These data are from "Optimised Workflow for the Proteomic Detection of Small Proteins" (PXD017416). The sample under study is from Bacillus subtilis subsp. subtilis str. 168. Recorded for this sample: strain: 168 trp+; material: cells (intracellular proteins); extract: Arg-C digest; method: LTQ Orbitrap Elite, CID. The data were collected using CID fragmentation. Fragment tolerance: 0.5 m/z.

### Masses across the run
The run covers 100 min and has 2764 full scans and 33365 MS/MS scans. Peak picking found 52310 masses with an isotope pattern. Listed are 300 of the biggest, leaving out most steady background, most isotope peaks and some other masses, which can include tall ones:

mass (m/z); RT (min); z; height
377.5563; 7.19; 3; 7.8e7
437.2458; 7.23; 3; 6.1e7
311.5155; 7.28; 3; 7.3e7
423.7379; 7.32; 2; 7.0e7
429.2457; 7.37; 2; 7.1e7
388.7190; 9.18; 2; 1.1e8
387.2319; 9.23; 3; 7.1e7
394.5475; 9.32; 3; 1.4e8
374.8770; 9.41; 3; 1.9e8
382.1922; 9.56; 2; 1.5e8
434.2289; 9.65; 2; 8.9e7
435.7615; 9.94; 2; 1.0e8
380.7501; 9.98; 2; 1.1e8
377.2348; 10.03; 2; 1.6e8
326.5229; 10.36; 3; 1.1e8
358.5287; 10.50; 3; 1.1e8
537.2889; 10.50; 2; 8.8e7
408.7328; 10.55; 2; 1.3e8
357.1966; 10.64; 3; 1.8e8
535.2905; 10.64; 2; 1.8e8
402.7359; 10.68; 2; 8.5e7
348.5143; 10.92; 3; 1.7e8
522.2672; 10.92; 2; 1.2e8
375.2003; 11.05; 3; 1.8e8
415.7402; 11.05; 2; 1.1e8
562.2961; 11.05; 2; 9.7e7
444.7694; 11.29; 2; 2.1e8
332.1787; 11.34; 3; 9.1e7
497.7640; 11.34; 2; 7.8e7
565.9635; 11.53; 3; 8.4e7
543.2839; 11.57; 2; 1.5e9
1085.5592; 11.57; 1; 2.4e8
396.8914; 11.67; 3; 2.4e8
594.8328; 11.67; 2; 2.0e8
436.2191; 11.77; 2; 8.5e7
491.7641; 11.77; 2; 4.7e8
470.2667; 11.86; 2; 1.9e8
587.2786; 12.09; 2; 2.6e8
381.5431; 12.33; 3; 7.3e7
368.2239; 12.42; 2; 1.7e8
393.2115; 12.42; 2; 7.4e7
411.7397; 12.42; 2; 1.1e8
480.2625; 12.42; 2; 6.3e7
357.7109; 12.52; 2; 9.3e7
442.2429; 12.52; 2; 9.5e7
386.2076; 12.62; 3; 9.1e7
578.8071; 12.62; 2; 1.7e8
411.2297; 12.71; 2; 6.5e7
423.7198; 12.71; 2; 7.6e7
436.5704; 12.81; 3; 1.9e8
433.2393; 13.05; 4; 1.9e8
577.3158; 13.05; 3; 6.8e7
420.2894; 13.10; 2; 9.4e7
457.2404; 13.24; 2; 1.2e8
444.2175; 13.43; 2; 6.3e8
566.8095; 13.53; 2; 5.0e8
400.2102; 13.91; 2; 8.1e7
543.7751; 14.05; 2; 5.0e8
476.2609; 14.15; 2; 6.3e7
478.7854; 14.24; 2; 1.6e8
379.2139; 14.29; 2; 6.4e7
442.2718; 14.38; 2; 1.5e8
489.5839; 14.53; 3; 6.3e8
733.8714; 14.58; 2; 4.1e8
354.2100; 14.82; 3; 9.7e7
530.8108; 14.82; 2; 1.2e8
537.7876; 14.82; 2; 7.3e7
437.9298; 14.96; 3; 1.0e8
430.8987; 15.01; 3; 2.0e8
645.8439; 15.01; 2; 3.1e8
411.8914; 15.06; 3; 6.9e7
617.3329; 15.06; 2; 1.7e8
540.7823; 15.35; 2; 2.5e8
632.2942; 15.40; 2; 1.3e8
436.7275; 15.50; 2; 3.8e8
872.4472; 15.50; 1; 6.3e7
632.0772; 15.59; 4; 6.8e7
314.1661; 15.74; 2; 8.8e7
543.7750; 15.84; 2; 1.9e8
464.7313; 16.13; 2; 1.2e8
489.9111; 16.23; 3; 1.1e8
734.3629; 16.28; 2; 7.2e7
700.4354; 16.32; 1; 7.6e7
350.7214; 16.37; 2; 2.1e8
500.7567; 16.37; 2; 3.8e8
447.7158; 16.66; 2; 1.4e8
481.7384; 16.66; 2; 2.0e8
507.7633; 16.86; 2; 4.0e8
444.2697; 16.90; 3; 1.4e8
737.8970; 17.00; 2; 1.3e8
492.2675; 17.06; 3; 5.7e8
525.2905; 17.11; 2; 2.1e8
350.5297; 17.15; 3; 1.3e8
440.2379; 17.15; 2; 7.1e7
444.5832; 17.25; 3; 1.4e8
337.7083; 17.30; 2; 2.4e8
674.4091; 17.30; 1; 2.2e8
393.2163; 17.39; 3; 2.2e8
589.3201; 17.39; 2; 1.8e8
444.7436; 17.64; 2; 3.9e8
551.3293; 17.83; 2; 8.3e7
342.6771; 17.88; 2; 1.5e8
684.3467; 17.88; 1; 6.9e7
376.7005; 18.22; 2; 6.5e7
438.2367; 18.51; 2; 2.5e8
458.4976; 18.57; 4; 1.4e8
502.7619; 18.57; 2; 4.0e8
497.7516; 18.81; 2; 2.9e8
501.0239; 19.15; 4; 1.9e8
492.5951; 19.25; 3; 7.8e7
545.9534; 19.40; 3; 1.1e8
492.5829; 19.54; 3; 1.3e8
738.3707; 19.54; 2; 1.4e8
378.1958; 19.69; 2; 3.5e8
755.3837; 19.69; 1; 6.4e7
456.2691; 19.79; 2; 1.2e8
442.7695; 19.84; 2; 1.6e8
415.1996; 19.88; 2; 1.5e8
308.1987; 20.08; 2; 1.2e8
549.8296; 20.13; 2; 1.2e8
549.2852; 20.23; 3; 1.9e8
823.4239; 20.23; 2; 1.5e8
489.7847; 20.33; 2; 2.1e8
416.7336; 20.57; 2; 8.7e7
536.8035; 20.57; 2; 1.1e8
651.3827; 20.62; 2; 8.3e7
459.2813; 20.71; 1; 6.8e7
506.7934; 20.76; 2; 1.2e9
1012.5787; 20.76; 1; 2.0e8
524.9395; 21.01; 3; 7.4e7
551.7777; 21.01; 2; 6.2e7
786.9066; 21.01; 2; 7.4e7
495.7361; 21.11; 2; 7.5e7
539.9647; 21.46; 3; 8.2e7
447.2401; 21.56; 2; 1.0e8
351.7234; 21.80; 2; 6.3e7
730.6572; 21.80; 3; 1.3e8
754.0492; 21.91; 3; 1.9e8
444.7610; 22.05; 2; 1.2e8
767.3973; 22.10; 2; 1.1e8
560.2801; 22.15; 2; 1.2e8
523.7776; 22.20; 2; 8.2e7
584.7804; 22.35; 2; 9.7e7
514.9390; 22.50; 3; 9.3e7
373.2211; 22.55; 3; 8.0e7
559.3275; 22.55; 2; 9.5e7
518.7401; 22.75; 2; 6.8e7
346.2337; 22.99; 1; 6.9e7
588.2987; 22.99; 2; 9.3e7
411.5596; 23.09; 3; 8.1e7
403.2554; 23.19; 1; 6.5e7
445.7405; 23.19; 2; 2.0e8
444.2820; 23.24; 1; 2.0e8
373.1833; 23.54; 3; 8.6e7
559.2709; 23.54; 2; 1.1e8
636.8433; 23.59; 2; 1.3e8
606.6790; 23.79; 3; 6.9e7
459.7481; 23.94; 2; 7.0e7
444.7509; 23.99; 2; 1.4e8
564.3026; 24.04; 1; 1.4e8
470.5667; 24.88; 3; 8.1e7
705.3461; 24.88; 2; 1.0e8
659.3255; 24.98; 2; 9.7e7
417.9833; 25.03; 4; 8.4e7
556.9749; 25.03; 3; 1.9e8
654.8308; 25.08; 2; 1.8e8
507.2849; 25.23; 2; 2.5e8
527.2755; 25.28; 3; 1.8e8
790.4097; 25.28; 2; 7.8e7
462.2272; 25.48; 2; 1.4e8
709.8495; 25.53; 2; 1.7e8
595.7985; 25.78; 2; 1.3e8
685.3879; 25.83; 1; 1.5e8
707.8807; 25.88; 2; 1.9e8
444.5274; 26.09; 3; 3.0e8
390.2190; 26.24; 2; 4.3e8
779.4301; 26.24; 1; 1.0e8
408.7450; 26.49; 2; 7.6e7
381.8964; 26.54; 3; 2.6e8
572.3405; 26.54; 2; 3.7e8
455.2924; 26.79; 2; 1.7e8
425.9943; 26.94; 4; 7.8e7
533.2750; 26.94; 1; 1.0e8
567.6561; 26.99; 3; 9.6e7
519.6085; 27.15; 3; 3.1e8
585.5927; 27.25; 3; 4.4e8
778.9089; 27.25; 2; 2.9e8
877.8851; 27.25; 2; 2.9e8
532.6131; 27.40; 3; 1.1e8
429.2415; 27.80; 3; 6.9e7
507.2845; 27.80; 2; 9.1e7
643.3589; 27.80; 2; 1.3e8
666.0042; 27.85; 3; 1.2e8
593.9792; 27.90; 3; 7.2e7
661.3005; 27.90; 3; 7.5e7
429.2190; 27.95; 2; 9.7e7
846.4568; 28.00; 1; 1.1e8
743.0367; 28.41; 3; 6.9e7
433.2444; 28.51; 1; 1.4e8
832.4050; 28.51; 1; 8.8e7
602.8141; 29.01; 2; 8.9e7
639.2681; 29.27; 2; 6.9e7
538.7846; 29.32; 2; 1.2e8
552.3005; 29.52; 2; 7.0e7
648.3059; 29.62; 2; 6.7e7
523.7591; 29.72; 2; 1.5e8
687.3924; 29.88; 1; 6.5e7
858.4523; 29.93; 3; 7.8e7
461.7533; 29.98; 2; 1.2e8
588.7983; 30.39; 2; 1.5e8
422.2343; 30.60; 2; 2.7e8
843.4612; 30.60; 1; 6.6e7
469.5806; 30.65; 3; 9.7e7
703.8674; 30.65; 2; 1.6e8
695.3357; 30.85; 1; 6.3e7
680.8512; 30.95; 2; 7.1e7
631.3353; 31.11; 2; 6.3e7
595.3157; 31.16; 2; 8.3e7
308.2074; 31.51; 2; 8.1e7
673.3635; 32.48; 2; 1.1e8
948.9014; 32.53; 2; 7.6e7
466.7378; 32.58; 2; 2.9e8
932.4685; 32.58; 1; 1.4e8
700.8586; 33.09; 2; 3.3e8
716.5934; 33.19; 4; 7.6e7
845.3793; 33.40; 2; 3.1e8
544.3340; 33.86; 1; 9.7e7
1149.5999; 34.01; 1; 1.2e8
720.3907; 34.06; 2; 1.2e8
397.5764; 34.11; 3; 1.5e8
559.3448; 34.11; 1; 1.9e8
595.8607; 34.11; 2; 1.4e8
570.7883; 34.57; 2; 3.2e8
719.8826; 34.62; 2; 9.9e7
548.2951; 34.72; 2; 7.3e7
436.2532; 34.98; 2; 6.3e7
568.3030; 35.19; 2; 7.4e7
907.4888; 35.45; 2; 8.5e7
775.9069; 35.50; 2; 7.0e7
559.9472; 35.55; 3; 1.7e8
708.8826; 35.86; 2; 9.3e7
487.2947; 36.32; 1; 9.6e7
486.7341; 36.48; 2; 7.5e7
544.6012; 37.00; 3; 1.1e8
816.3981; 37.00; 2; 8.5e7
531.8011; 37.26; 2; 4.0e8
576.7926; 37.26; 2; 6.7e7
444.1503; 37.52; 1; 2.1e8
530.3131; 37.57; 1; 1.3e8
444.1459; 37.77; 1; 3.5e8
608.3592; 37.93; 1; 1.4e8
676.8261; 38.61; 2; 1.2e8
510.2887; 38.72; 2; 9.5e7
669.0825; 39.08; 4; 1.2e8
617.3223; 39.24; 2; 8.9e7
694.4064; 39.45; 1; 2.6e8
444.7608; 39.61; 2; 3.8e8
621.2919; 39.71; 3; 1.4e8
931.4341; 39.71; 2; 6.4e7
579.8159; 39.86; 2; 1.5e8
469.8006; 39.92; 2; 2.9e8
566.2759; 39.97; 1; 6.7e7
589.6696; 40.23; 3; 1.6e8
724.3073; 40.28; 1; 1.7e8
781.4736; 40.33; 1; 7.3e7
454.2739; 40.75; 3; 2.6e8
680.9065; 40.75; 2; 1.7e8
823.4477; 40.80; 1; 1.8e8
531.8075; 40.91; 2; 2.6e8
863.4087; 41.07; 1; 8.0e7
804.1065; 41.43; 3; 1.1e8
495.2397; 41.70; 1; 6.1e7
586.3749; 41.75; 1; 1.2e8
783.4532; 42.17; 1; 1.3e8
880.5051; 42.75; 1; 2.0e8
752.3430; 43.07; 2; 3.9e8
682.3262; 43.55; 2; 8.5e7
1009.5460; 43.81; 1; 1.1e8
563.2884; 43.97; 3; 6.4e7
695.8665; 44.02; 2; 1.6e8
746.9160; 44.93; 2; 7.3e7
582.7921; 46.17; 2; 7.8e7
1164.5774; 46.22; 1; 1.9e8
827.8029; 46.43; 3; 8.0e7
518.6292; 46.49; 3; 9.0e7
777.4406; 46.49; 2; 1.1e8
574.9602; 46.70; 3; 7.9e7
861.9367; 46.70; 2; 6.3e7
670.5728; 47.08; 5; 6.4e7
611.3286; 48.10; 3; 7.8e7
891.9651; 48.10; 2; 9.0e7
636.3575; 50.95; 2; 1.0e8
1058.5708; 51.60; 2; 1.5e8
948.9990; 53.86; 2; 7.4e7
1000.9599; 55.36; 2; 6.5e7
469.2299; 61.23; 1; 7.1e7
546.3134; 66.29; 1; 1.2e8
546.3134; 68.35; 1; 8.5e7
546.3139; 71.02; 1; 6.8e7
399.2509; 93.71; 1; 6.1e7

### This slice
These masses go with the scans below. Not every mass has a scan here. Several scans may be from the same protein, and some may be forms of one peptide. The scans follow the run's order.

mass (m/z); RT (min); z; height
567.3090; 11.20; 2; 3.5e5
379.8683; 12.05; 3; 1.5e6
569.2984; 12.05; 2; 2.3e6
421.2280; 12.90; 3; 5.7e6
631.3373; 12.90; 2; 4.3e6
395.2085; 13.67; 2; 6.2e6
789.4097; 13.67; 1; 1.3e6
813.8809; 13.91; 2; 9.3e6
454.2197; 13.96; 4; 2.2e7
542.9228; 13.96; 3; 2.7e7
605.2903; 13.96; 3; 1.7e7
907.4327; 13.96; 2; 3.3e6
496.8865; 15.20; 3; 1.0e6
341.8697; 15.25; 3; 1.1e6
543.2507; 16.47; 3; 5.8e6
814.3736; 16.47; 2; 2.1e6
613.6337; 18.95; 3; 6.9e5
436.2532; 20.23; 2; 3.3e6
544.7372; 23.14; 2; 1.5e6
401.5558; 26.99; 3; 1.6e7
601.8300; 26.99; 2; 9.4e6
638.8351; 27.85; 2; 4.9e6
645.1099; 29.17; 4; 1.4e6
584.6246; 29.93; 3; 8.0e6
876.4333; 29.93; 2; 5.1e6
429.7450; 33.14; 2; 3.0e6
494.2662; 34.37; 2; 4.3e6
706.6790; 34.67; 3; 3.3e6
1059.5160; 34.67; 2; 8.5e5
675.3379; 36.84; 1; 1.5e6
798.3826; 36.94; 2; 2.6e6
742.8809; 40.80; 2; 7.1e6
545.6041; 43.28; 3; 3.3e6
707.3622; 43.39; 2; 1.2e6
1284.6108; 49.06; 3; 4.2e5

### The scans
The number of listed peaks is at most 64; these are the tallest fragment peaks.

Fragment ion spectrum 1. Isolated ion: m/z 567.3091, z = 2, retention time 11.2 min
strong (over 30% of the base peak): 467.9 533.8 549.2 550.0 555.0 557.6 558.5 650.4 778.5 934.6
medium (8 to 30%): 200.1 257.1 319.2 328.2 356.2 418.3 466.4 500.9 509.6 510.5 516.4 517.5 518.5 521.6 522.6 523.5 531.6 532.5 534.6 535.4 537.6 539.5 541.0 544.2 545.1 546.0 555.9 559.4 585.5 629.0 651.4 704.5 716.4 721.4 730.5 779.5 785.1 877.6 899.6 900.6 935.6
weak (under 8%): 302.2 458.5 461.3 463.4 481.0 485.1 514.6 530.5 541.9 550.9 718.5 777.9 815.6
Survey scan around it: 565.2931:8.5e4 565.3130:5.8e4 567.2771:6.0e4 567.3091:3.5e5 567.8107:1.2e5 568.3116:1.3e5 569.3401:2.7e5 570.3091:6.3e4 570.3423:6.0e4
Sequence: AQGVKTMVSGR (0.99)
From: Small ribosomal subunit protein uS3 (rpsC, P21465)
Assigned peaks: b2 at 200.1, b3 at 257.1, y3-NH3 at 302.2, y3 at 319.2, a4 at 328.2, b4 at 356.2, y4 at 418.3, y9²⁺ at 467.9, y5 at 549.2, parent-H2O²⁺ at 558.5, b6 at 585.5, y6 at 650.4, y6 iso1 at 651.4, b7 at 716.4, y7 at 778.5, y7 iso1 at 779.5, b8 at 815.6, y8 at 877.6, y9 at 934.6, y9 iso1 at 935.6

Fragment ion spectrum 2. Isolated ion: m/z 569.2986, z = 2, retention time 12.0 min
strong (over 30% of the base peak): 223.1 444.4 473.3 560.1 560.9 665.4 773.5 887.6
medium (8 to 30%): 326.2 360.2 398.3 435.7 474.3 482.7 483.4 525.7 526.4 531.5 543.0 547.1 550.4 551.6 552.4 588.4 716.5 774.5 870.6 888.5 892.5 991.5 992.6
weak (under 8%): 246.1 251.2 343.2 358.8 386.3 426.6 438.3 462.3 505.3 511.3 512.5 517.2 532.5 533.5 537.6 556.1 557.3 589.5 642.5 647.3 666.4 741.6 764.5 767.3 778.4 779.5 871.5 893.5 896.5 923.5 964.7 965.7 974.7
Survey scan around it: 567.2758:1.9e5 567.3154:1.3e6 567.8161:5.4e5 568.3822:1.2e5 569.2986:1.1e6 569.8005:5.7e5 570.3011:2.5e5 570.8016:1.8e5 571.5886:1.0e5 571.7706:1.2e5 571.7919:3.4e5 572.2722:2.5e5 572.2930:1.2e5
Sequence: SYNGKDINVK (0.99)
From: Large ribosomal subunit protein bL32 (rpmF, O34687)
Assigned peaks: a2 at 223.1, y2 at 246.1, b2 at 251.2, y3-NH3 at 343.2, y6²⁺ at 358.8, y3 at 360.2, y8²⁺ at 444.4, y4 at 473.3, y4 iso1 at 474.3, b5 at 550.4, parent-H2O²⁺ at 560.1, y5 at 588.4, y5 iso1 at 589.5, b6-H2O at 647.3, b6 at 665.4, b6 iso1 at 666.4, y6 at 716.5, y7 at 773.5, y7 iso1 at 774.5, b7 at 778.4, b7 iso1 at 779.5, y8-NH3 at 870.6, y8-NH3 iso1 at 871.5, y8 at 887.6, y8 iso1 at 888.5, b8 at 892.5, b8 iso1 at 893.5, b9 at 991.5, b9 iso1 at 992.6

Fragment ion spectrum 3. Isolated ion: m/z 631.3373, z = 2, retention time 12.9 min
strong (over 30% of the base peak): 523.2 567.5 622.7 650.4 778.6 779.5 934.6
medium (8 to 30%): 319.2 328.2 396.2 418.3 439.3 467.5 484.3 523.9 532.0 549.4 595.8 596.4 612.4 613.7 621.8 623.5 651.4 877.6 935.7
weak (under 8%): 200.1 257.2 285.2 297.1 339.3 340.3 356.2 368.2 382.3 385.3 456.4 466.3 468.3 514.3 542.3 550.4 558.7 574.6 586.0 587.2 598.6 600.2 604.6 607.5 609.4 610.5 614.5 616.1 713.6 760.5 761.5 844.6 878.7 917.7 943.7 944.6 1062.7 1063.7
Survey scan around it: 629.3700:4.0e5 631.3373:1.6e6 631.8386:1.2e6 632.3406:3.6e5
Compared with scan 1, this peptide measures about 128.06 Da heavier. The peaks in common include scan 1's y3, y4, y5, y6, y7, y8 and y9. Moved by the same mass: scan 1's b2 to 328.2 (b4 here), b3 to 385.3 (b5 here), b4 to 484.3 (b6 here), b6 to 713.6 (b8 here), b7 to 844.6 (b9 here).
Sequence: AGAQGVKTMVSGR (0.99)
From: Small ribosomal subunit protein uS3 (rpsC, P21465)
Assigned peaks: b3 at 200.1, y3 at 319.2, b4 at 328.2, b5-NH3 at 368.2, b5 at 385.3, y4 at 418.3, y8²⁺ at 439.3, a6 at 456.4, b6-H2O at 466.3, b6 at 484.3, y10²⁺ at 532.0, y5 at 549.4, y5 iso1 at 550.4, y11²⁺ at 567.5, y12²⁺ at 595.8, b7 at 612.4, parent-H2O²⁺ at 622.7, y6 at 650.4, y6 iso1 at 651.4, b8 at 713.6, y7-H2O at 760.5, y7-NH3 at 761.5, y7 at 778.6, y7 iso1 at 779.5, b9 at 844.6, y8 at 877.6, y8 iso1 at 878.7, y9 at 934.6, y9 iso1 at 935.7, b10 at 943.7, b10 iso1 at 944.6, y10 at 1062.7

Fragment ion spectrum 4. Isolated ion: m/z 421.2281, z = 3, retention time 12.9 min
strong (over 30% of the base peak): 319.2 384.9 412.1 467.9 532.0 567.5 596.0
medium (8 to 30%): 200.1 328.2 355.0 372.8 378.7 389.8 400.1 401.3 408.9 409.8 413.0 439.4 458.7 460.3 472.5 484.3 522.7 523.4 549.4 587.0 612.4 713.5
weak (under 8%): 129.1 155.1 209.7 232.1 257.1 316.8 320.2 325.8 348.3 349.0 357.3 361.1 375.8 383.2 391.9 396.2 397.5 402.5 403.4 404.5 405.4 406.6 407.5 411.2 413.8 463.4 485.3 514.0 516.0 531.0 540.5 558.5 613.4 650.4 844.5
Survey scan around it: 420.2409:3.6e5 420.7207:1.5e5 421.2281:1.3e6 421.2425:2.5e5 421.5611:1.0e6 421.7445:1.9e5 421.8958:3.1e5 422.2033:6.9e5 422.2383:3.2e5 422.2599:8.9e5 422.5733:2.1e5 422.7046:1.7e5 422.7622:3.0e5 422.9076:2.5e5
Same neutral mass as scan 3, at another charge and at about the same time. Recurring here: that scan's b9, y3, y5, y6, y8²⁺, y10²⁺, y11²⁺ and y12²⁺.
Sequence: AGAQGVKTMVSGR (0.99)
From: Small ribosomal subunit protein uS3 (rpsC, P21465)
Assigned peaks: b2 at 129.1, b3 at 200.1, y2 at 232.1, y3 at 319.2, y6²⁺ at 325.8, b4 at 328.2, y10³⁺ at 355.0, y11³⁺ at 378.7, y7²⁺ at 389.8, y8²⁺ at 439.4, y9²⁺ at 467.9, b10²⁺ at 472.5, b6 at 484.3, b6 iso1 at 485.3, y10²⁺ at 532.0, y5 at 549.4, y11²⁺ at 567.5, y12-H2O²⁺ at 587.0, y12²⁺ at 596.0, b7 at 612.4, y6 at 650.4, b8 at 713.5, b9 at 844.5

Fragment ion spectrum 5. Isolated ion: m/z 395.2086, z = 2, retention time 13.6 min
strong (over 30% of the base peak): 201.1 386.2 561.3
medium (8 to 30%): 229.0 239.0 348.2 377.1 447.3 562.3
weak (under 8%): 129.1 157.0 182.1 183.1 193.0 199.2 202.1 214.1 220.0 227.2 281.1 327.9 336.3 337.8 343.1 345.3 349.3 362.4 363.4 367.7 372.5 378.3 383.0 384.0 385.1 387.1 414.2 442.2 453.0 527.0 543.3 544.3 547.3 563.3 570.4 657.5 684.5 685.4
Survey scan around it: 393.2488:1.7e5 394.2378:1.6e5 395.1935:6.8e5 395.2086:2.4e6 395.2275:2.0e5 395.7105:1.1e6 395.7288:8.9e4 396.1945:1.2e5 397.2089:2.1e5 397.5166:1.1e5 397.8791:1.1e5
Sequence: DINVKSN (0.99)
From: Large ribosomal subunit protein bL32 (rpmF, O34687)
Assigned peaks: a2 at 201.1, b2 at 229.0, y5²⁺ at 281.1, y6²⁺ at 337.8, b3 at 343.1, y3 at 348.2, parent-H2O²⁺ at 386.2, b4 at 442.2, y4 at 447.3, y5-H2O at 543.3, y5 at 561.3, y5 iso1 at 562.3

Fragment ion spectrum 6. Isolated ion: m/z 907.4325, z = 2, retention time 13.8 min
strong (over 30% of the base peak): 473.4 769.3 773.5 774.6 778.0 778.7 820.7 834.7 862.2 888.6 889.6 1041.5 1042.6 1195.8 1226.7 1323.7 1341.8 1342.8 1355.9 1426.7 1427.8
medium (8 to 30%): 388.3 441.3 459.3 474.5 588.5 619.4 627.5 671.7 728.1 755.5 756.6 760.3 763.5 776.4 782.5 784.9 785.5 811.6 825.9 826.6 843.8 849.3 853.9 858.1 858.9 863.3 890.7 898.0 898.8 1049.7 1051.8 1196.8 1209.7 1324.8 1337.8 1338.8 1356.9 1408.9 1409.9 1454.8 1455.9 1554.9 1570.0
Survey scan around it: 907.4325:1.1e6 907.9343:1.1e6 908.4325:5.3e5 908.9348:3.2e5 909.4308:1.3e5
Relative to scan 2, this peptide measures about 676.27 Da heavier. Recurring here: that scan's y4, y5 and y7. Moved by the same mass: scan 2's b5 to 1226.7 (b11 here), b6 to 1341.8 (b12 here), b7 to 1454.8 (b13 here).
Sequence: VC(+57.02)KAC(+57.02)GSYN(+0.98)GKDINVK (0.99)
From: Large ribosomal subunit protein bL32 (rpmF, O34687)
Assigned peaks: b3 at 388.3, b4-H2O at 441.3, b4 at 459.3, y4 at 473.4, y4 iso1 at 474.5, y5 at 588.5, b5 at 619.4, b13²⁺ at 728.1, y7-H2O at 755.5, b7 at 763.5, y7 at 773.5, y7 iso1 at 774.6, y14²⁺ at 778.0, b15²⁺ at 834.7, y15²⁺ at 858.1, y8 at 888.6, parent-H2O²⁺ at 898.8, b9 at 1041.5, b9 iso1 at 1042.6, y9 at 1051.8, y11 at 1195.8, y11 iso1 at 1196.8, b11-NH3 at 1209.7, b11 at 1226.7, b12-H2O at 1323.7, b12-H2O iso1 at 1324.8, y12-H2O at 1337.8, y12-NH3 at 1338.8, b12 at 1341.8, b12 iso1 at 1342.8, y12 at 1355.9, y12 iso1 at 1356.9, y13 at 1426.7, y13 iso1 at 1427.8, b13 at 1454.8, b13 iso1 at 1455.9, y14 at 1554.9

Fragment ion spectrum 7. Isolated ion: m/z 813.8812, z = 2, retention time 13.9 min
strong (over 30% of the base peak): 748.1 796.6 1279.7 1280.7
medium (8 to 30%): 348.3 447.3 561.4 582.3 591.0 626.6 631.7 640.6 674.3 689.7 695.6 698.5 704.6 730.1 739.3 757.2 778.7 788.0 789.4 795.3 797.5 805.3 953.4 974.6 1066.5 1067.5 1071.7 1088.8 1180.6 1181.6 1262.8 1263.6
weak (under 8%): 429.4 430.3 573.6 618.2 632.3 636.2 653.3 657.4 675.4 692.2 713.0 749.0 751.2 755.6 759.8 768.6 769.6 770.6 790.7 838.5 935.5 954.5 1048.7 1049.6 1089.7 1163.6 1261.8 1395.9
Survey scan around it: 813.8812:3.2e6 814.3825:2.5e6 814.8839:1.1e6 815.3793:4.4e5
Against scan 5, the neutral mass is about 837.35 Da heavier. Recurring here: scan 5's y3, y4 and y5. Shifted by that mass: scan 5's b2 to 1066.5 (b10 here), b3 to 1180.6 (b11 here), b4 to 1279.7 (b12 here).
Sequence: AC(+57.02)GSYNGKDINVKSN (0.99)
From: Large ribosomal subunit protein bL32 (rpmF, O34687)
Assigned peaks: y3 at 348.3, y4-H2O at 429.4, y4-NH3 at 430.3, y4 at 447.3, y5 at 561.4, b11²⁺ at 591.0, y11²⁺ at 626.6, b6-NH3 at 636.2, b6 at 653.3, y6-NH3 at 657.4, y6 at 674.3, y6 iso1 at 675.4, b7-H2O at 692.2, y13²⁺ at 698.5, b13²⁺ at 704.6, b14²⁺ at 748.1, y14²⁺ at 778.7, y7 at 789.4, b8 at 838.5, b9-H2O at 935.5, b9 at 953.4, b9 iso1 at 954.5, y9 at 974.6, b10 at 1066.5, b10 iso1 at 1067.5, b11-NH3 at 1163.6, b11 at 1180.6, b11 iso1 at 1181.6, b12-H2O at 1261.8, b12 at 1279.7, b12 iso1 at 1280.7

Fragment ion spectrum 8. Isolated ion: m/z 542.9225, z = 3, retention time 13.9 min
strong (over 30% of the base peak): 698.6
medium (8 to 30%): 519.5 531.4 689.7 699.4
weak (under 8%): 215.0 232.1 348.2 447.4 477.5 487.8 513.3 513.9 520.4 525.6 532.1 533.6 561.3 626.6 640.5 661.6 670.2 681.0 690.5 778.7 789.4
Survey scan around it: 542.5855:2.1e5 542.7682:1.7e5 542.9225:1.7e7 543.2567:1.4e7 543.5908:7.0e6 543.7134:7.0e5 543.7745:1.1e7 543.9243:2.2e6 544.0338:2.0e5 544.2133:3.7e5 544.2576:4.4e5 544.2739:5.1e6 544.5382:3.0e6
The same neutral mass as scan 7, at another charge and at about the same time. The peaks in common include scan 7's y3, y5, y7, y11²⁺, y13²⁺ and y14²⁺.
Sequence: AC(+57.02)GSYNGKDINVKSN (0.99)
From: Large ribosomal subunit protein bL32 (rpmF, O34687)
Assigned peaks: b2 at 232.1, y3 at 348.2, y14³⁺ at 519.5, y5 at 561.3, y11²⁺ at 626.6, y12²⁺ at 670.2, y13-H2O²⁺ or y13-NH3²⁺ at 689.7, y13²⁺ at 698.6, y14²⁺ at 778.7, y7 at 789.4

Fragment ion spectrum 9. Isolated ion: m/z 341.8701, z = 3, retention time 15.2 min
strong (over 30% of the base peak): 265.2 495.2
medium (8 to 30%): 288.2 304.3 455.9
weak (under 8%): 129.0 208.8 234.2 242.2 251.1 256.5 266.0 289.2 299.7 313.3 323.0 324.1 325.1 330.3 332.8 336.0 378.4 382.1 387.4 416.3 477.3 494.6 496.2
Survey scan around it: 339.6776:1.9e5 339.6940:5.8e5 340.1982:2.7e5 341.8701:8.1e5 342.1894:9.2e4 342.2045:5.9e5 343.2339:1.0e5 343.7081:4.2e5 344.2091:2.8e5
Sequence: LHEDLKIR (0.99)
From: Small ribosomal subunit protein uS3 (rpsC, P21465)
Assigned peaks: b2 at 251.1, y4²⁺ at 265.2, y2 at 288.2, y7³⁺ at 304.3, y6-H2O²⁺ at 378.4, y6²⁺ at 387.4, y3 at 416.3, y7²⁺ at 455.9, b4 at 495.2, b4 iso1 at 496.2

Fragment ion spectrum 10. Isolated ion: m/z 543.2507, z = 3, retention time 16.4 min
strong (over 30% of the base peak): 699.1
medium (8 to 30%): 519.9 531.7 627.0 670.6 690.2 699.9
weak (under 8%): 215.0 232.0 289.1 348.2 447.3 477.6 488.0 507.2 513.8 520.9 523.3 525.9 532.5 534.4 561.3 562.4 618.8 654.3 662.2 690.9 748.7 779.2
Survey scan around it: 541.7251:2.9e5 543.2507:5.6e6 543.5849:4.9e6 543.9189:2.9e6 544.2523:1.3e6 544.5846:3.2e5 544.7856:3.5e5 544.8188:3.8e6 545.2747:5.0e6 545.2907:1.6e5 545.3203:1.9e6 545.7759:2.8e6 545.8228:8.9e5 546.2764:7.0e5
Relative to scan 8, the neutral mass is about 0.98 Da heavier. The peaks in common include scan 8's b2, y5, y11²⁺, y12²⁺, y13²⁺ and y14³⁺.
Sequence: AC(+57.02)GSYN(+0.98)GKDINVKSN (0.95)
From: Large ribosomal subunit protein bL32 (rpmF, O34687)
Assigned peaks: b2 at 232.0, y9²⁺ at 488.0, y14³⁺ at 519.9, y5 at 561.3, y5 iso1 at 562.4, y11²⁺ at 627.0, y12²⁺ at 670.6, y13-H2O²⁺ or y13-NH3²⁺ at 690.2, y13²⁺ at 699.1

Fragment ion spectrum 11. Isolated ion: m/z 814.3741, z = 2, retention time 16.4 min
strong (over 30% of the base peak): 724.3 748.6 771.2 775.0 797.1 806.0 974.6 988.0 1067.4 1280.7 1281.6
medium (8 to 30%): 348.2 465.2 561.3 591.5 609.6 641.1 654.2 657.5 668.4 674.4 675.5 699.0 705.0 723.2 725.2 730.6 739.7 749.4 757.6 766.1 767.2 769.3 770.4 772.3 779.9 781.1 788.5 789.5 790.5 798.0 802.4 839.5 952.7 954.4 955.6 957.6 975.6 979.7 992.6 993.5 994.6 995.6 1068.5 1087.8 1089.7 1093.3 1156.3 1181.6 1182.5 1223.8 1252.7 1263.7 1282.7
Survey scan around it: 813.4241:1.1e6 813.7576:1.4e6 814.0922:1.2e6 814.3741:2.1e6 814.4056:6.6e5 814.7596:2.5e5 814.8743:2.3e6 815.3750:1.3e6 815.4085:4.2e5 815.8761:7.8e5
Relative to scan 7, the neutral mass is about 0.99 Da heavier. The peaks in common include that scan's b14²⁺, y3, y5, y6, y7, y9 and y13²⁺.
Sequence: AC(+57.02)GSYN(+0.98)GKDINVKSN (0.99)
From: Large ribosomal subunit protein bL32 (rpmF, O34687)
Assigned peaks: y3 at 348.2, y5 at 561.3, b6 at 654.2, y6 at 674.4, y13²⁺ at 699.0, b14²⁺ at 748.6, y7 at 789.5, b8 at 839.5, b9 at 954.4, b9 iso1 at 955.6, y9 at 974.6, y9 iso1 at 975.6, b10 at 1067.4, b10 iso1 at 1068.5, y10 at 1089.7, b11 at 1181.6, b11 iso1 at 1182.5, y11 at 1252.7, b12 at 1280.7, b12 iso1 at 1281.6

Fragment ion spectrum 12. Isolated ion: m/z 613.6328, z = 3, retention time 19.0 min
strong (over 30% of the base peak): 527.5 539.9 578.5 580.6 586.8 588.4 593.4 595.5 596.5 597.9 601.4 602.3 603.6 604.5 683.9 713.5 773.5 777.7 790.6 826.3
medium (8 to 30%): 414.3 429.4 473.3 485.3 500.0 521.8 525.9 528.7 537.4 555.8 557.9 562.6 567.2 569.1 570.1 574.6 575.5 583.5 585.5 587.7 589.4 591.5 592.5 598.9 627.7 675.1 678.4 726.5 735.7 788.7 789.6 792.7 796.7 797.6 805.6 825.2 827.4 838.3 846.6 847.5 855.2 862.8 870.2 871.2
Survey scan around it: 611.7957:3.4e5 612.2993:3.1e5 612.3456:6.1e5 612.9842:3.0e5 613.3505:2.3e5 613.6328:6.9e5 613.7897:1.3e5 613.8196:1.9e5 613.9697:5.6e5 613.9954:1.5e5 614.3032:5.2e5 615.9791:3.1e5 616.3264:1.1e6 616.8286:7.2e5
Compared with scan 6, the neutral mass is about 25.03 Da heavier. Shared peaks include that scan's y4, y5, y7 and y14²⁺.
Sequence: (+26.02)-VC(+57.02)KAC(+57.02)GSYNGKDINVK (0.85)
From: Large ribosomal subunit protein bL32 (rpmF, O34687)
Assigned peaks: b3 at 414.3, y4 at 473.3, b4 at 485.3, y9²⁺ at 525.9, y5 at 588.4, y11²⁺ at 597.9, b12²⁺ at 683.9, y13²⁺ at 713.5, y7 at 773.5, y14²⁺ at 777.7, b14²⁺ at 797.6

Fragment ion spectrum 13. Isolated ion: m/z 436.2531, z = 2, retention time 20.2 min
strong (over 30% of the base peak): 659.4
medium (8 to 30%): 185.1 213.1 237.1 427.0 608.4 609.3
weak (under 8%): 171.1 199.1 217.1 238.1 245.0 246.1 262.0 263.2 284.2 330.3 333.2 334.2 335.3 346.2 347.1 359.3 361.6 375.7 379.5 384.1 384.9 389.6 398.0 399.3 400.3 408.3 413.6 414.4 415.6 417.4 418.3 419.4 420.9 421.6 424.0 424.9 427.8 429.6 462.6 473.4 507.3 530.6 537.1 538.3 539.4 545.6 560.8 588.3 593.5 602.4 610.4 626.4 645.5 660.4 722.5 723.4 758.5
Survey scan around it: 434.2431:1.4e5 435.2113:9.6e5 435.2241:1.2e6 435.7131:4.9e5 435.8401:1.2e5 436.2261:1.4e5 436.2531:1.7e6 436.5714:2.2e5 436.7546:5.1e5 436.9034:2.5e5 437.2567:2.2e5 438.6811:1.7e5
Sequence: LVADNIAR (0.99)
From: Small ribosomal subunit protein uS3 (rpsC, P21465)
Assigned peaks: a2 at 185.1, b2 at 213.1, y4²⁺ at 237.1, y2 at 246.1, b4 at 399.3, parent-H2O²⁺ at 427.0, y4 at 473.4, y5 at 588.3, b6-H2O at 608.4, y6 at 659.4, y6 iso1 at 660.4, y7 at 758.5

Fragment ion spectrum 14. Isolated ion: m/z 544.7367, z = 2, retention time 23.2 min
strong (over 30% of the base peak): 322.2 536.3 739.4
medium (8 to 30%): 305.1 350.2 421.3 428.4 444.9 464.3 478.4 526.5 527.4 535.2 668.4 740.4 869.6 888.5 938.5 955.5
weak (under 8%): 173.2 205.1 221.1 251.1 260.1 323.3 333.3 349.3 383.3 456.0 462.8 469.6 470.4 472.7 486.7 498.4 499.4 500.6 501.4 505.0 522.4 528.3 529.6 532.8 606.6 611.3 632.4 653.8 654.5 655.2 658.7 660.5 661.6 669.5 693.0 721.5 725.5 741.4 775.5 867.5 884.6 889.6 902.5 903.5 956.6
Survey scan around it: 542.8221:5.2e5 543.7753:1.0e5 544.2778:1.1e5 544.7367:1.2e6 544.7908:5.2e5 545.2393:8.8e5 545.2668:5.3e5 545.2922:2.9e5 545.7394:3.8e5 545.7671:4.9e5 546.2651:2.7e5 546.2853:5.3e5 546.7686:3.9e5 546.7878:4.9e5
Sequence: WYAGKDYAD (0.99)
From: Small ribosomal subunit protein uS3 (rpsC, P21465)
Assigned peaks: y2 at 205.1, a2 at 322.2, b2 at 350.2, b3 at 421.3, b4 at 478.4, y5 at 611.3, y6 at 668.4, y6 iso1 at 669.5, y7 at 739.4, y7 iso1 at 740.4, b7-NH3 at 867.5, y8 at 902.5, b8-NH3 at 938.5, b8 at 955.5, b8 iso1 at 956.6

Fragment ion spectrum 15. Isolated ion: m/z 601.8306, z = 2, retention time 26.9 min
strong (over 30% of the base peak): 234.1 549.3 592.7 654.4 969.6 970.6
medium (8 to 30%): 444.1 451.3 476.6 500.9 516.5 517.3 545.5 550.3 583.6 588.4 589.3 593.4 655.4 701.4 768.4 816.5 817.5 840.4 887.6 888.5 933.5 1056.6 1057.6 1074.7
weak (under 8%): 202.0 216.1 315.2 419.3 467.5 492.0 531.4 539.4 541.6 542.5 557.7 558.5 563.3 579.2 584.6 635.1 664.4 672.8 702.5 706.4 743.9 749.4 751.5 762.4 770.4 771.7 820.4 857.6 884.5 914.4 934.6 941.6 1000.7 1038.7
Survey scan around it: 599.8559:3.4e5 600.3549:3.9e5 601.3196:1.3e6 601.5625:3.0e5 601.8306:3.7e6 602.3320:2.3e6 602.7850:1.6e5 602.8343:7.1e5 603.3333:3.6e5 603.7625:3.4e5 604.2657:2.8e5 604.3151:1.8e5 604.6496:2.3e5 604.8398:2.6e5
Sequence: IGVIRDWESK (0.99)
From: Small ribosomal subunit protein uS3 (rpsC, P21465)
Assigned peaks: y2-H2O at 216.1, y2 at 234.1, y4-H2O at 531.4, b5 at 539.4, y9²⁺ at 545.5, y4 at 549.3, y4 iso1 at 550.3, parent-H2O²⁺ at 592.7, b6 at 654.4, b6 iso1 at 655.4, y5 at 664.4, y6 at 820.4, b7 at 840.4, y7 at 933.5, y7 iso1 at 934.6, a8 at 941.6, b8 at 969.6, b8 iso1 at 970.6, b9-H2O at 1038.7, b9 at 1056.6, b9 iso1 at 1057.6

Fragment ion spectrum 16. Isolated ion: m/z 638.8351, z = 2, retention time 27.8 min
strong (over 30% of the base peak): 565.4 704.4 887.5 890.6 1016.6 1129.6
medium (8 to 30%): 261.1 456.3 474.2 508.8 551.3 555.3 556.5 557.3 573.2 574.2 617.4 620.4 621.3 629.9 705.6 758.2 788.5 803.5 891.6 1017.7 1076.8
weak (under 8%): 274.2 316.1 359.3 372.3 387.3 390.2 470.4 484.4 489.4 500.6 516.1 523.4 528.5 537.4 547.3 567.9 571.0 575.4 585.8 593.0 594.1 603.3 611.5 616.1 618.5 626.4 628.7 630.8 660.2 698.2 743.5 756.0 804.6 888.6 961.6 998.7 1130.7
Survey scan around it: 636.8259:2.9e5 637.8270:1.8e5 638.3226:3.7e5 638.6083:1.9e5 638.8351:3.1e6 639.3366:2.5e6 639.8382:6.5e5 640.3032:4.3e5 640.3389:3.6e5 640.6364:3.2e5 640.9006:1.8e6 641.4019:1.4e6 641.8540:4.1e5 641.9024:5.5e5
Sequence: LSDASVSKVEIE (0.99)
From: Small ribosomal subunit protein uS3 (rpsC, P21465)
Assigned peaks: y2 at 261.1, b3 at 316.1, a4 at 359.3, y3-H2O at 372.3, b4 at 387.3, y3 at 390.2, b5-H2O at 456.3, b5 at 474.2, y4 at 489.4, b10²⁺ at 508.8, b6-H2O at 555.3, b11²⁺ at 565.4, y5 at 617.4, y5 iso1 at 618.5, parent-H2O²⁺ at 629.9, y6 at 704.4, y6 iso1 at 705.6, b8 at 788.5, y7 at 803.5, y7 iso1 at 804.6, b9 at 887.5, b9 iso1 at 888.6, y8 at 890.6, y8 iso1 at 891.6, y9 at 961.6, b10 at 1016.6, b10 iso1 at 1017.7, b11 at 1129.6, b11 iso1 at 1130.7

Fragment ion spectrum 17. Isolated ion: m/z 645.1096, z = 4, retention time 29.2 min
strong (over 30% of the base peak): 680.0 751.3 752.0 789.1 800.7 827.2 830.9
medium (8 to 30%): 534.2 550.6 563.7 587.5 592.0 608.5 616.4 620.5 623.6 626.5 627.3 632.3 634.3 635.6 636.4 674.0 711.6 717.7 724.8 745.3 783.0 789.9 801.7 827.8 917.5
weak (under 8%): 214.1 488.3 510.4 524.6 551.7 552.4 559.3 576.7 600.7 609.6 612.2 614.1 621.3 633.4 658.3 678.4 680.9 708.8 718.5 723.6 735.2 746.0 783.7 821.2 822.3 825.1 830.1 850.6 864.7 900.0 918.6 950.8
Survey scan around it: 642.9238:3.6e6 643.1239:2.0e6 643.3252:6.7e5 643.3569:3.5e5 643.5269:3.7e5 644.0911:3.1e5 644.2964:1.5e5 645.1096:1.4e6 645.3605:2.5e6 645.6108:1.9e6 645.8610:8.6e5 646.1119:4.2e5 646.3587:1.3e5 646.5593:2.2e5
Sequence: VNITIHTAKPGMVIGKGGSEVEALR (0.99)
From: Small ribosomal subunit protein uS3 (rpsC, P21465)
Assigned peaks: b2 at 214.1, y4 at 488.3, y16³⁺ at 534.2, y5 at 587.5, y12²⁺ at 608.5, b12-H2O²⁺ at 623.6, b12²⁺ at 632.3, y19³⁺ at 634.3, b6 at 678.4, y20³⁺ at 680.0, y21³⁺ at 717.7, y14²⁺ at 723.6, y22³⁺ at 751.3, y15²⁺ at 752.0, y23³⁺ at 789.1, y16²⁺ at 800.7, y24³⁺ at 827.2, b16²⁺ at 830.9, y17²⁺ at 864.7, y18²⁺ at 900.0, y9 at 917.5, y9 iso1 at 918.6

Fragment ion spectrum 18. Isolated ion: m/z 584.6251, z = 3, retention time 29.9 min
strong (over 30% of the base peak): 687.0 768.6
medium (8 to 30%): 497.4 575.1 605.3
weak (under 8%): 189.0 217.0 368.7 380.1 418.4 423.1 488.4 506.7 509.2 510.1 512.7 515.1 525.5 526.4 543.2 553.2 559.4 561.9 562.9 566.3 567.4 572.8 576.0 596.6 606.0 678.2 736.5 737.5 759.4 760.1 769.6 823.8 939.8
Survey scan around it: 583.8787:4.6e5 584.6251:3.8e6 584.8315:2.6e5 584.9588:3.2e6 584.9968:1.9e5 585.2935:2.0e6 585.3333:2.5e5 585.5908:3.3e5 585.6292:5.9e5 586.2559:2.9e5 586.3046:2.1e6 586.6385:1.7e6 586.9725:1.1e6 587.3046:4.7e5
Sequence: SEYYSEGTVPLHTLR (0.99)
From: Small ribosomal subunit protein uS3 (rpsC, P21465)
Assigned peaks: a2 at 189.0, b2 at 217.0, y6²⁺ at 368.7, b3 at 380.1, y9²⁺ at 497.4, y13³⁺ at 512.7, y10²⁺ at 561.9, y11²⁺ at 605.3, y12²⁺ at 687.0, y6 at 736.5, y6 iso1 at 737.5, y13²⁺ at 768.6

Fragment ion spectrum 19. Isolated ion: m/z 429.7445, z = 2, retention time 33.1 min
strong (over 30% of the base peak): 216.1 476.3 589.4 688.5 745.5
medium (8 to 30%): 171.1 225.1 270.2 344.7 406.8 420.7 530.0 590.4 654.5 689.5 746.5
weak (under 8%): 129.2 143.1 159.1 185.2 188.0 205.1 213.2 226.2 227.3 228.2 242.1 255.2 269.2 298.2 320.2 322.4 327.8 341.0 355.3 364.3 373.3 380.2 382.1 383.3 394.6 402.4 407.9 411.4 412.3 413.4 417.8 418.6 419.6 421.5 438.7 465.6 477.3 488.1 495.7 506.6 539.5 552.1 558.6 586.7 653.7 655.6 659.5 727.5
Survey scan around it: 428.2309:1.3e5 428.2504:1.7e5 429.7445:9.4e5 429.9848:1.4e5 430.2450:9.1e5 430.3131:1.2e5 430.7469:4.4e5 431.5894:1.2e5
Against scan 15, the neutral mass is about 344.17 Da lighter. The peaks in common include that scan's b5 and b6. Shifted by that mass, divided by the ion's charge: scan 15's y4 to 205.1 (y1 here), y5 to 320.2 (y2 here), y6 to 476.3 (y3 here), y7 to 589.4 (y4 here), y9²⁺ to 373.3 (y6²⁺ here).
Sequence: IGVIRDW (0.99)
From: Small ribosomal subunit protein uS3 (rpsC, P21465)
Assigned peaks: immonium W at 159.1, b2 at 171.1, y1 at 205.1, b3 at 270.2, y2 at 320.2, y5²⁺ at 344.7, y6²⁺ at 373.3, b4 at 383.3, parent-H2O²⁺ at 420.7, y3 at 476.3, y3 iso1 at 477.3, b5 at 539.5, y4 at 589.4, y4 iso1 at 590.4, b6 at 654.5, b6 iso1 at 655.6, y5 at 688.5, y5 iso1 at 689.5, y6-H2O at 727.5, y6 at 745.5, y6 iso1 at 746.5

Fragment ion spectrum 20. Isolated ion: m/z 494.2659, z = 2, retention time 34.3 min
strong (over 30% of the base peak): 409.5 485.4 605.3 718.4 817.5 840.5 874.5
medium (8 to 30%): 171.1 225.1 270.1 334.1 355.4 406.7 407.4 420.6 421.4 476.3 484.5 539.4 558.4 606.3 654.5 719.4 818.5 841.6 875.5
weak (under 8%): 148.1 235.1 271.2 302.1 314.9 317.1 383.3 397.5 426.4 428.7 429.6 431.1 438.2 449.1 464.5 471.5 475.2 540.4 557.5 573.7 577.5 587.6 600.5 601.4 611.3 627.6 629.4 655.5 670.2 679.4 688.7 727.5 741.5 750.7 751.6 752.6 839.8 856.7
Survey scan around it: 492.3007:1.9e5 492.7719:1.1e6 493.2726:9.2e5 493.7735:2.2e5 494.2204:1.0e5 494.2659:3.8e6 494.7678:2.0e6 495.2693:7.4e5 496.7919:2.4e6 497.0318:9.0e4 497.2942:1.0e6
Compared with scan 19, the neutral mass is about 129.04 Da heavier. Recurring here: that scan's b2, b3, b4, b5 and b6. Moved by the same mass: that scan's y1 to 334.1 (y2 here), y2 to 449.1 (y3 here), y3 to 605.3 (y4 here), y4 to 718.4 (y5 here), y5 to 817.5 (y6 here).
Sequence: IGVIRDWE (0.99)
From: Small ribosomal subunit protein uS3 (rpsC, P21465)
Assigned peaks: y1 at 148.1, b2 at 171.1, b3 at 270.1, y2 at 334.1, b4 at 383.3, y6²⁺ at 409.5, y3-H2O at 431.1, y3 at 449.1, parent-H2O²⁺ at 485.4, b5 at 539.4, b5 iso1 at 540.4, y4 at 605.3, y4 iso1 at 606.3, b6 at 654.5, b6 iso1 at 655.5, y5 at 718.4, y5 iso1 at 719.4, y6 at 817.5, y6 iso1 at 818.5, b7 at 840.5, b7 iso1 at 841.6, y7 at 874.5, y7 iso1 at 875.5

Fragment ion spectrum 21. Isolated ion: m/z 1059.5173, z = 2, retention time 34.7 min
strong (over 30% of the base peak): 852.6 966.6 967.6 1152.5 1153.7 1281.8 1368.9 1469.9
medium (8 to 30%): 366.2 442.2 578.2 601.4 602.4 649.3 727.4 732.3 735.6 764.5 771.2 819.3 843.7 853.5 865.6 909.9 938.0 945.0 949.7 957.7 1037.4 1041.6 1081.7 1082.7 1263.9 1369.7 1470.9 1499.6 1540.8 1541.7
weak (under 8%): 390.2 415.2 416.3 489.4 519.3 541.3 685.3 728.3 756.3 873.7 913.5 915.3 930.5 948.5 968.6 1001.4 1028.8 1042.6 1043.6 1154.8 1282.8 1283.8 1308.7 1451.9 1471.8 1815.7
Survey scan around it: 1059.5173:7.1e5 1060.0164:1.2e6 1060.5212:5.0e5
Sequence: ADIDYATSEADTTYGKLGVK (0.98)
From: Small ribosomal subunit protein uS3 (rpsC, P21465)
Assigned peaks: b4 at 415.2, y10²⁺ at 541.3, b5 at 578.2, y6 at 601.4, b6 at 649.3, b7-H2O at 732.3, y14²⁺ at 735.6, y7 at 764.5, y15²⁺ at 771.2, b8-H2O at 819.3, y16-H2O²⁺ or b16-NH3²⁺ at 843.7, y16²⁺ at 852.6, y8 at 865.6, y17²⁺ at 909.9, b9-H2O at 948.5, y9-NH3 at 949.7, y18-H2O²⁺ at 957.7, y9 or b9 at 966.6, b10 at 1037.4, y10 at 1081.7, y10 iso1 at 1082.7, y11 or b11 at 1152.5, y12 at 1281.8, y12 iso1 at 1282.8, y13 at 1368.9, y13 iso1 at 1369.7, y14-H2O at 1451.9, y14 at 1469.9, y14 iso1 at 1470.9, b14-H2O at 1499.6, y15 at 1540.8, y15 iso1 at 1541.7, b17 at 1815.7

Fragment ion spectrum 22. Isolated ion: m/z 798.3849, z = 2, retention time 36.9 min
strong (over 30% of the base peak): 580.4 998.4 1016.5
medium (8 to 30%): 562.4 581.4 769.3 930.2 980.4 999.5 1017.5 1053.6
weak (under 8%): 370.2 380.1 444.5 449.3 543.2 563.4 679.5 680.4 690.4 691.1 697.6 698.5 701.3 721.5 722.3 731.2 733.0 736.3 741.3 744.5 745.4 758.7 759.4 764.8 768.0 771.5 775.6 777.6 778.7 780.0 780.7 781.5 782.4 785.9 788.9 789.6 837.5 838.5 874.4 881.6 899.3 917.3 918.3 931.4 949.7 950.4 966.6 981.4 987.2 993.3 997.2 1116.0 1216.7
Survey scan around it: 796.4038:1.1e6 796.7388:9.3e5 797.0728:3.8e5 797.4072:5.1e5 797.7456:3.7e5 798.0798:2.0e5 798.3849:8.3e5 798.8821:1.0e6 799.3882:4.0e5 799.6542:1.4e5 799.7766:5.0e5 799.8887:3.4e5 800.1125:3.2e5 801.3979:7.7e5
Against scan 18, this peptide measures about 156.10 Da lighter. The peaks in common include scan 18's b3. Moved by the same mass, divided by the ion's charge: that scan's y6 to 580.4 (y5 here), y13²⁺ to 690.4 (y12²⁺ here).
Sequence: SEYYSEGTVPLHTL (0.99)
From: Small ribosomal subunit protein uS3 (rpsC, P21465)
Assigned peaks: y3 at 370.2, b3 at 380.1, b4 at 543.2, y5-H2O at 562.4, y5 at 580.4, y5 iso1 at 581.4, y6 at 679.5, y6 iso1 at 680.4, y12²⁺ at 690.4, a6 at 731.2, b6-H2O at 741.3, b6 at 759.4, y8 at 837.5, y8 iso1 at 838.5, b8-H2O at 899.3, b8 at 917.3, b8 iso1 at 918.3, y9 at 966.6, b9-H2O at 998.4, b9-H2O iso1 at 999.5, b9 at 1016.5, b9 iso1 at 1017.5, y10 at 1053.6, y11 at 1216.7

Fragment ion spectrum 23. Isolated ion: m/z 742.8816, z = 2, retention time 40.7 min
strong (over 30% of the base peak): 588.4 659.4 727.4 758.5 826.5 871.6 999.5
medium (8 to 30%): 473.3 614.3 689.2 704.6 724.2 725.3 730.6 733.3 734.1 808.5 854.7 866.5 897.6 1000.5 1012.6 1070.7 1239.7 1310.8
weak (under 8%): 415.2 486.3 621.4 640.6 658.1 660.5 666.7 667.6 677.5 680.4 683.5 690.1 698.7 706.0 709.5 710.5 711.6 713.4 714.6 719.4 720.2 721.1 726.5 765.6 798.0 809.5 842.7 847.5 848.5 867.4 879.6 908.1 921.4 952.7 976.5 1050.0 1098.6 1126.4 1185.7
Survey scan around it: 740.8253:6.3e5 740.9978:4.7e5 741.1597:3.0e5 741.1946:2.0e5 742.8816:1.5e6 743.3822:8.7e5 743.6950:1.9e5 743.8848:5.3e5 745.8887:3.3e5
Relative to scan 13, the neutral mass is about 613.26 Da heavier. Recurring here: scan 13's y4, y5, y6 and y7. Moved by the same mass: that scan's b2 to 826.5 (b8 here), b4 to 1012.6 (b10 here).
Sequence: ADLDAQLVADNIAR (0.99)
From: Small ribosomal subunit protein uS3 (rpsC, P21465)
Assigned peaks: b4 at 415.2, y4 at 473.3, b5 at 486.3, y5 at 588.4, b6 at 614.3, y6 at 659.4, y6 iso1 at 660.5, b7-H2O at 709.5, b7 at 727.4, y7 at 758.5, b8-H2O at 808.5, b8 at 826.5, y8 at 871.6, b9-H2O at 879.6, b9 at 897.6, y9 at 999.5, y9 iso1 at 1000.5, b10 at 1012.6, y10 at 1070.7, a11 at 1098.6, y11 at 1185.7, b12 at 1239.7, b13 at 1310.8

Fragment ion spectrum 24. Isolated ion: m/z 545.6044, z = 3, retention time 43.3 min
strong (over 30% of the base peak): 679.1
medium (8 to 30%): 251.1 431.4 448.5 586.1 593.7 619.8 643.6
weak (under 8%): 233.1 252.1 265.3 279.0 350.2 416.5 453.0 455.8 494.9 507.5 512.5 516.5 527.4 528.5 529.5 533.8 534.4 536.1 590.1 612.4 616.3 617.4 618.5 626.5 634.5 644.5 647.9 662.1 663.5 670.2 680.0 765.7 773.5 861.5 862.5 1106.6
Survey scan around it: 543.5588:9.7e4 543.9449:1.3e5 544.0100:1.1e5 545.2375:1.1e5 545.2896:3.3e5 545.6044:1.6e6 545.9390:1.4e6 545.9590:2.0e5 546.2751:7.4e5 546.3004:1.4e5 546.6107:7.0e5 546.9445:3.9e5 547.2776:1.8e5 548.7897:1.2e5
Against scan 9, the neutral mass is about 611.20 Da heavier. Shared peaks include that scan's y4²⁺ and y7²⁺. Moved by the same mass: scan 9's b4 to 1106.6 (b9 here).
Sequence: DYADFLHEDLKIR (0.99)
From: Small ribosomal subunit protein uS3 (rpsC, P21465)
Assigned peaks: a2 at 251.1, y4²⁺ at 265.3, b2 at 279.0, y11³⁺ at 453.0, y7²⁺ at 455.8, y12³⁺ at 507.5, y9²⁺ at 586.1, y10²⁺ at 643.6, y11²⁺ at 679.1, b9 at 1106.6

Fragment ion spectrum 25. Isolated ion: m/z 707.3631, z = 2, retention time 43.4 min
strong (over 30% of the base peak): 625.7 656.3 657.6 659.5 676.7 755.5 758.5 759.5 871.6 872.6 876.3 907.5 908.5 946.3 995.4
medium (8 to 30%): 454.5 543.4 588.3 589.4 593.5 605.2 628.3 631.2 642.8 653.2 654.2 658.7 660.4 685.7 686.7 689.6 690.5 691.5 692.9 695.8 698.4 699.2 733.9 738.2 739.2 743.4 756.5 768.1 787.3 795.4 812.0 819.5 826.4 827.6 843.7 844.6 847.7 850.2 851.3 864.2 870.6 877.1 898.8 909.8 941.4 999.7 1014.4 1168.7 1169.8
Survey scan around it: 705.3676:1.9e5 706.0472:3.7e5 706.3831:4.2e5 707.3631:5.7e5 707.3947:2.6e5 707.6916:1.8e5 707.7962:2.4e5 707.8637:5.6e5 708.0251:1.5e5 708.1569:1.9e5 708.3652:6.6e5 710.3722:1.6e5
Compared with scan 23, the neutral mass is about 71.04 Da lighter. Shared peaks include scan 23's y5, y6, y7, y8 and y9. Moved by the same mass: that scan's b6 to 543.4 (b5 here), b7 to 656.3 (b6 here), b8 to 755.5 (b7 here), b9 to 826.4 (b8 here), b10 to 941.4 (b9 here).
Sequence: DLDAQLVADNIAR (0.99)
From: Small ribosomal subunit protein uS3 (rpsC, P21465)
Assigned peaks: b5 at 543.4, y5 at 588.3, y5 iso1 at 589.4, y11²⁺ at 593.5, b6 at 656.3, y6 at 659.5, parent-H2O²⁺ at 698.4, b7 at 755.5, b7 iso1 at 756.5, y7 at 758.5, y7 iso1 at 759.5, b8 at 826.4, y8 at 871.6, b9 at 941.4, y9 at 999.7, b11 at 1168.7

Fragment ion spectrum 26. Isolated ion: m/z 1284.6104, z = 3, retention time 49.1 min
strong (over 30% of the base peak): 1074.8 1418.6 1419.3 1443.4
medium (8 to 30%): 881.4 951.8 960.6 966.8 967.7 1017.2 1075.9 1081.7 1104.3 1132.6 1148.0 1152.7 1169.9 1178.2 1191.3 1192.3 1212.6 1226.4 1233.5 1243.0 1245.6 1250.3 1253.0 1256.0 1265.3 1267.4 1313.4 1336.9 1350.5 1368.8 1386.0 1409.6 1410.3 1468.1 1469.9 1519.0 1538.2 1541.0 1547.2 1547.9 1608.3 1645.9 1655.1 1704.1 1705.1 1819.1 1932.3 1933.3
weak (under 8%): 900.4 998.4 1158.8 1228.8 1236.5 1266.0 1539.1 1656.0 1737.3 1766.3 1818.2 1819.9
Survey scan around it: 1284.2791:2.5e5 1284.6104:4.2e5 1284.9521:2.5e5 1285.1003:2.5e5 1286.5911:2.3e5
Sequence: none found

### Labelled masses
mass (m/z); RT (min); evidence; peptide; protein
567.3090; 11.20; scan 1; AQGVKTMVSGR; rpsC
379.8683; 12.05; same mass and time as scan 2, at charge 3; SYNGKDINVK; rpmF
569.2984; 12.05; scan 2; SYNGKDINVK; rpmF
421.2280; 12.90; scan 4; AGAQGVKTMVSGR; rpsC
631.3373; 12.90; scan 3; AGAQGVKTMVSGR; rpsC
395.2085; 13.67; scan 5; DINVKSN; rpmF
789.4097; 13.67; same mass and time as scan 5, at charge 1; DINVKSN; rpmF
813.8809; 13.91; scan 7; AC(+57.02)GSYNGKDINVKSN; rpmF
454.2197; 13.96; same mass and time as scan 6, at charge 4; VC(+57.02)KAC(+57.02)GSYN(+0.98)GKDINVK; rpmF
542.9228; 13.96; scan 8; AC(+57.02)GSYNGKDINVKSN; rpmF
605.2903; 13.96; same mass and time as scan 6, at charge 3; VC(+57.02)KAC(+57.02)GSYN(+0.98)GKDINVK; rpmF
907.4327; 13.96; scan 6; VC(+57.02)KAC(+57.02)GSYN(+0.98)GKDINVK; rpmF
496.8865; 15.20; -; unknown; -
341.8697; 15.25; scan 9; LHEDLKIR; rpsC
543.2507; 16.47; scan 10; AC(+57.02)GSYN(+0.98)GKDINVKSN; rpmF
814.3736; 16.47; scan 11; AC(+57.02)GSYN(+0.98)GKDINVKSN; rpmF
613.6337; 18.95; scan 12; (+26.02)-VC(+57.02)KAC(+57.02)GSYNGKDINVK; rpmF
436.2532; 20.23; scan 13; LVADNIAR; rpsC
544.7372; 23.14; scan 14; WYAGKDYAD; rpsC
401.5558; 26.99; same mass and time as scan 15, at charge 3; IGVIRDWESK; rpsC
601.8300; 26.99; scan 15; IGVIRDWESK; rpsC
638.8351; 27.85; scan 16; LSDASVSKVEIE; rpsC
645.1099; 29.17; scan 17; VNITIHTAKPGMVIGKGGSEVEALR; rpsC
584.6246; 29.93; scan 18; SEYYSEGTVPLHTLR; rpsC
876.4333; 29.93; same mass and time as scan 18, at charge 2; SEYYSEGTVPLHTLR; rpsC
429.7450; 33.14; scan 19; IGVIRDW; rpsC
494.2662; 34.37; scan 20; IGVIRDWE; rpsC
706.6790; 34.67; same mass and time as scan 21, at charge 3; ADIDYATSEADTTYGKLGVK; rpsC
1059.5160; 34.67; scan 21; ADIDYATSEADTTYGKLGVK; rpsC
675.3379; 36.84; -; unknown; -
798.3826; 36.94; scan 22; SEYYSEGTVPLHTL; rpsC
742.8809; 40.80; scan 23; ADLDAQLVADNIAR; rpsC
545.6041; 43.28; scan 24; DYADFLHEDLKIR; rpsC
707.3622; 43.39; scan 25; DLDAQLVADNIAR; rpsC
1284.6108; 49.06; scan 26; unknown; -

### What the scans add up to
- Scans 1, 3, 4, 9, 13, 14, 15, 16, 17, 18, 19, 20, 21, 22, 23, 24 and 25: 16 peptides of Small ribosomal subunit protein uS3 (rpsC, P21465). These scans cover residues 12-39, 46-57, 63-87, 108-121, 143-155 and 164-198 of its 218 residues.
- Scans 2, 5, 6, 7, 8, 10, 11 and 12: 4 peptides of Large ribosomal subunit protein bL32 (rpmF, O34687). These scans cover residues 42-59 of its 59 residues.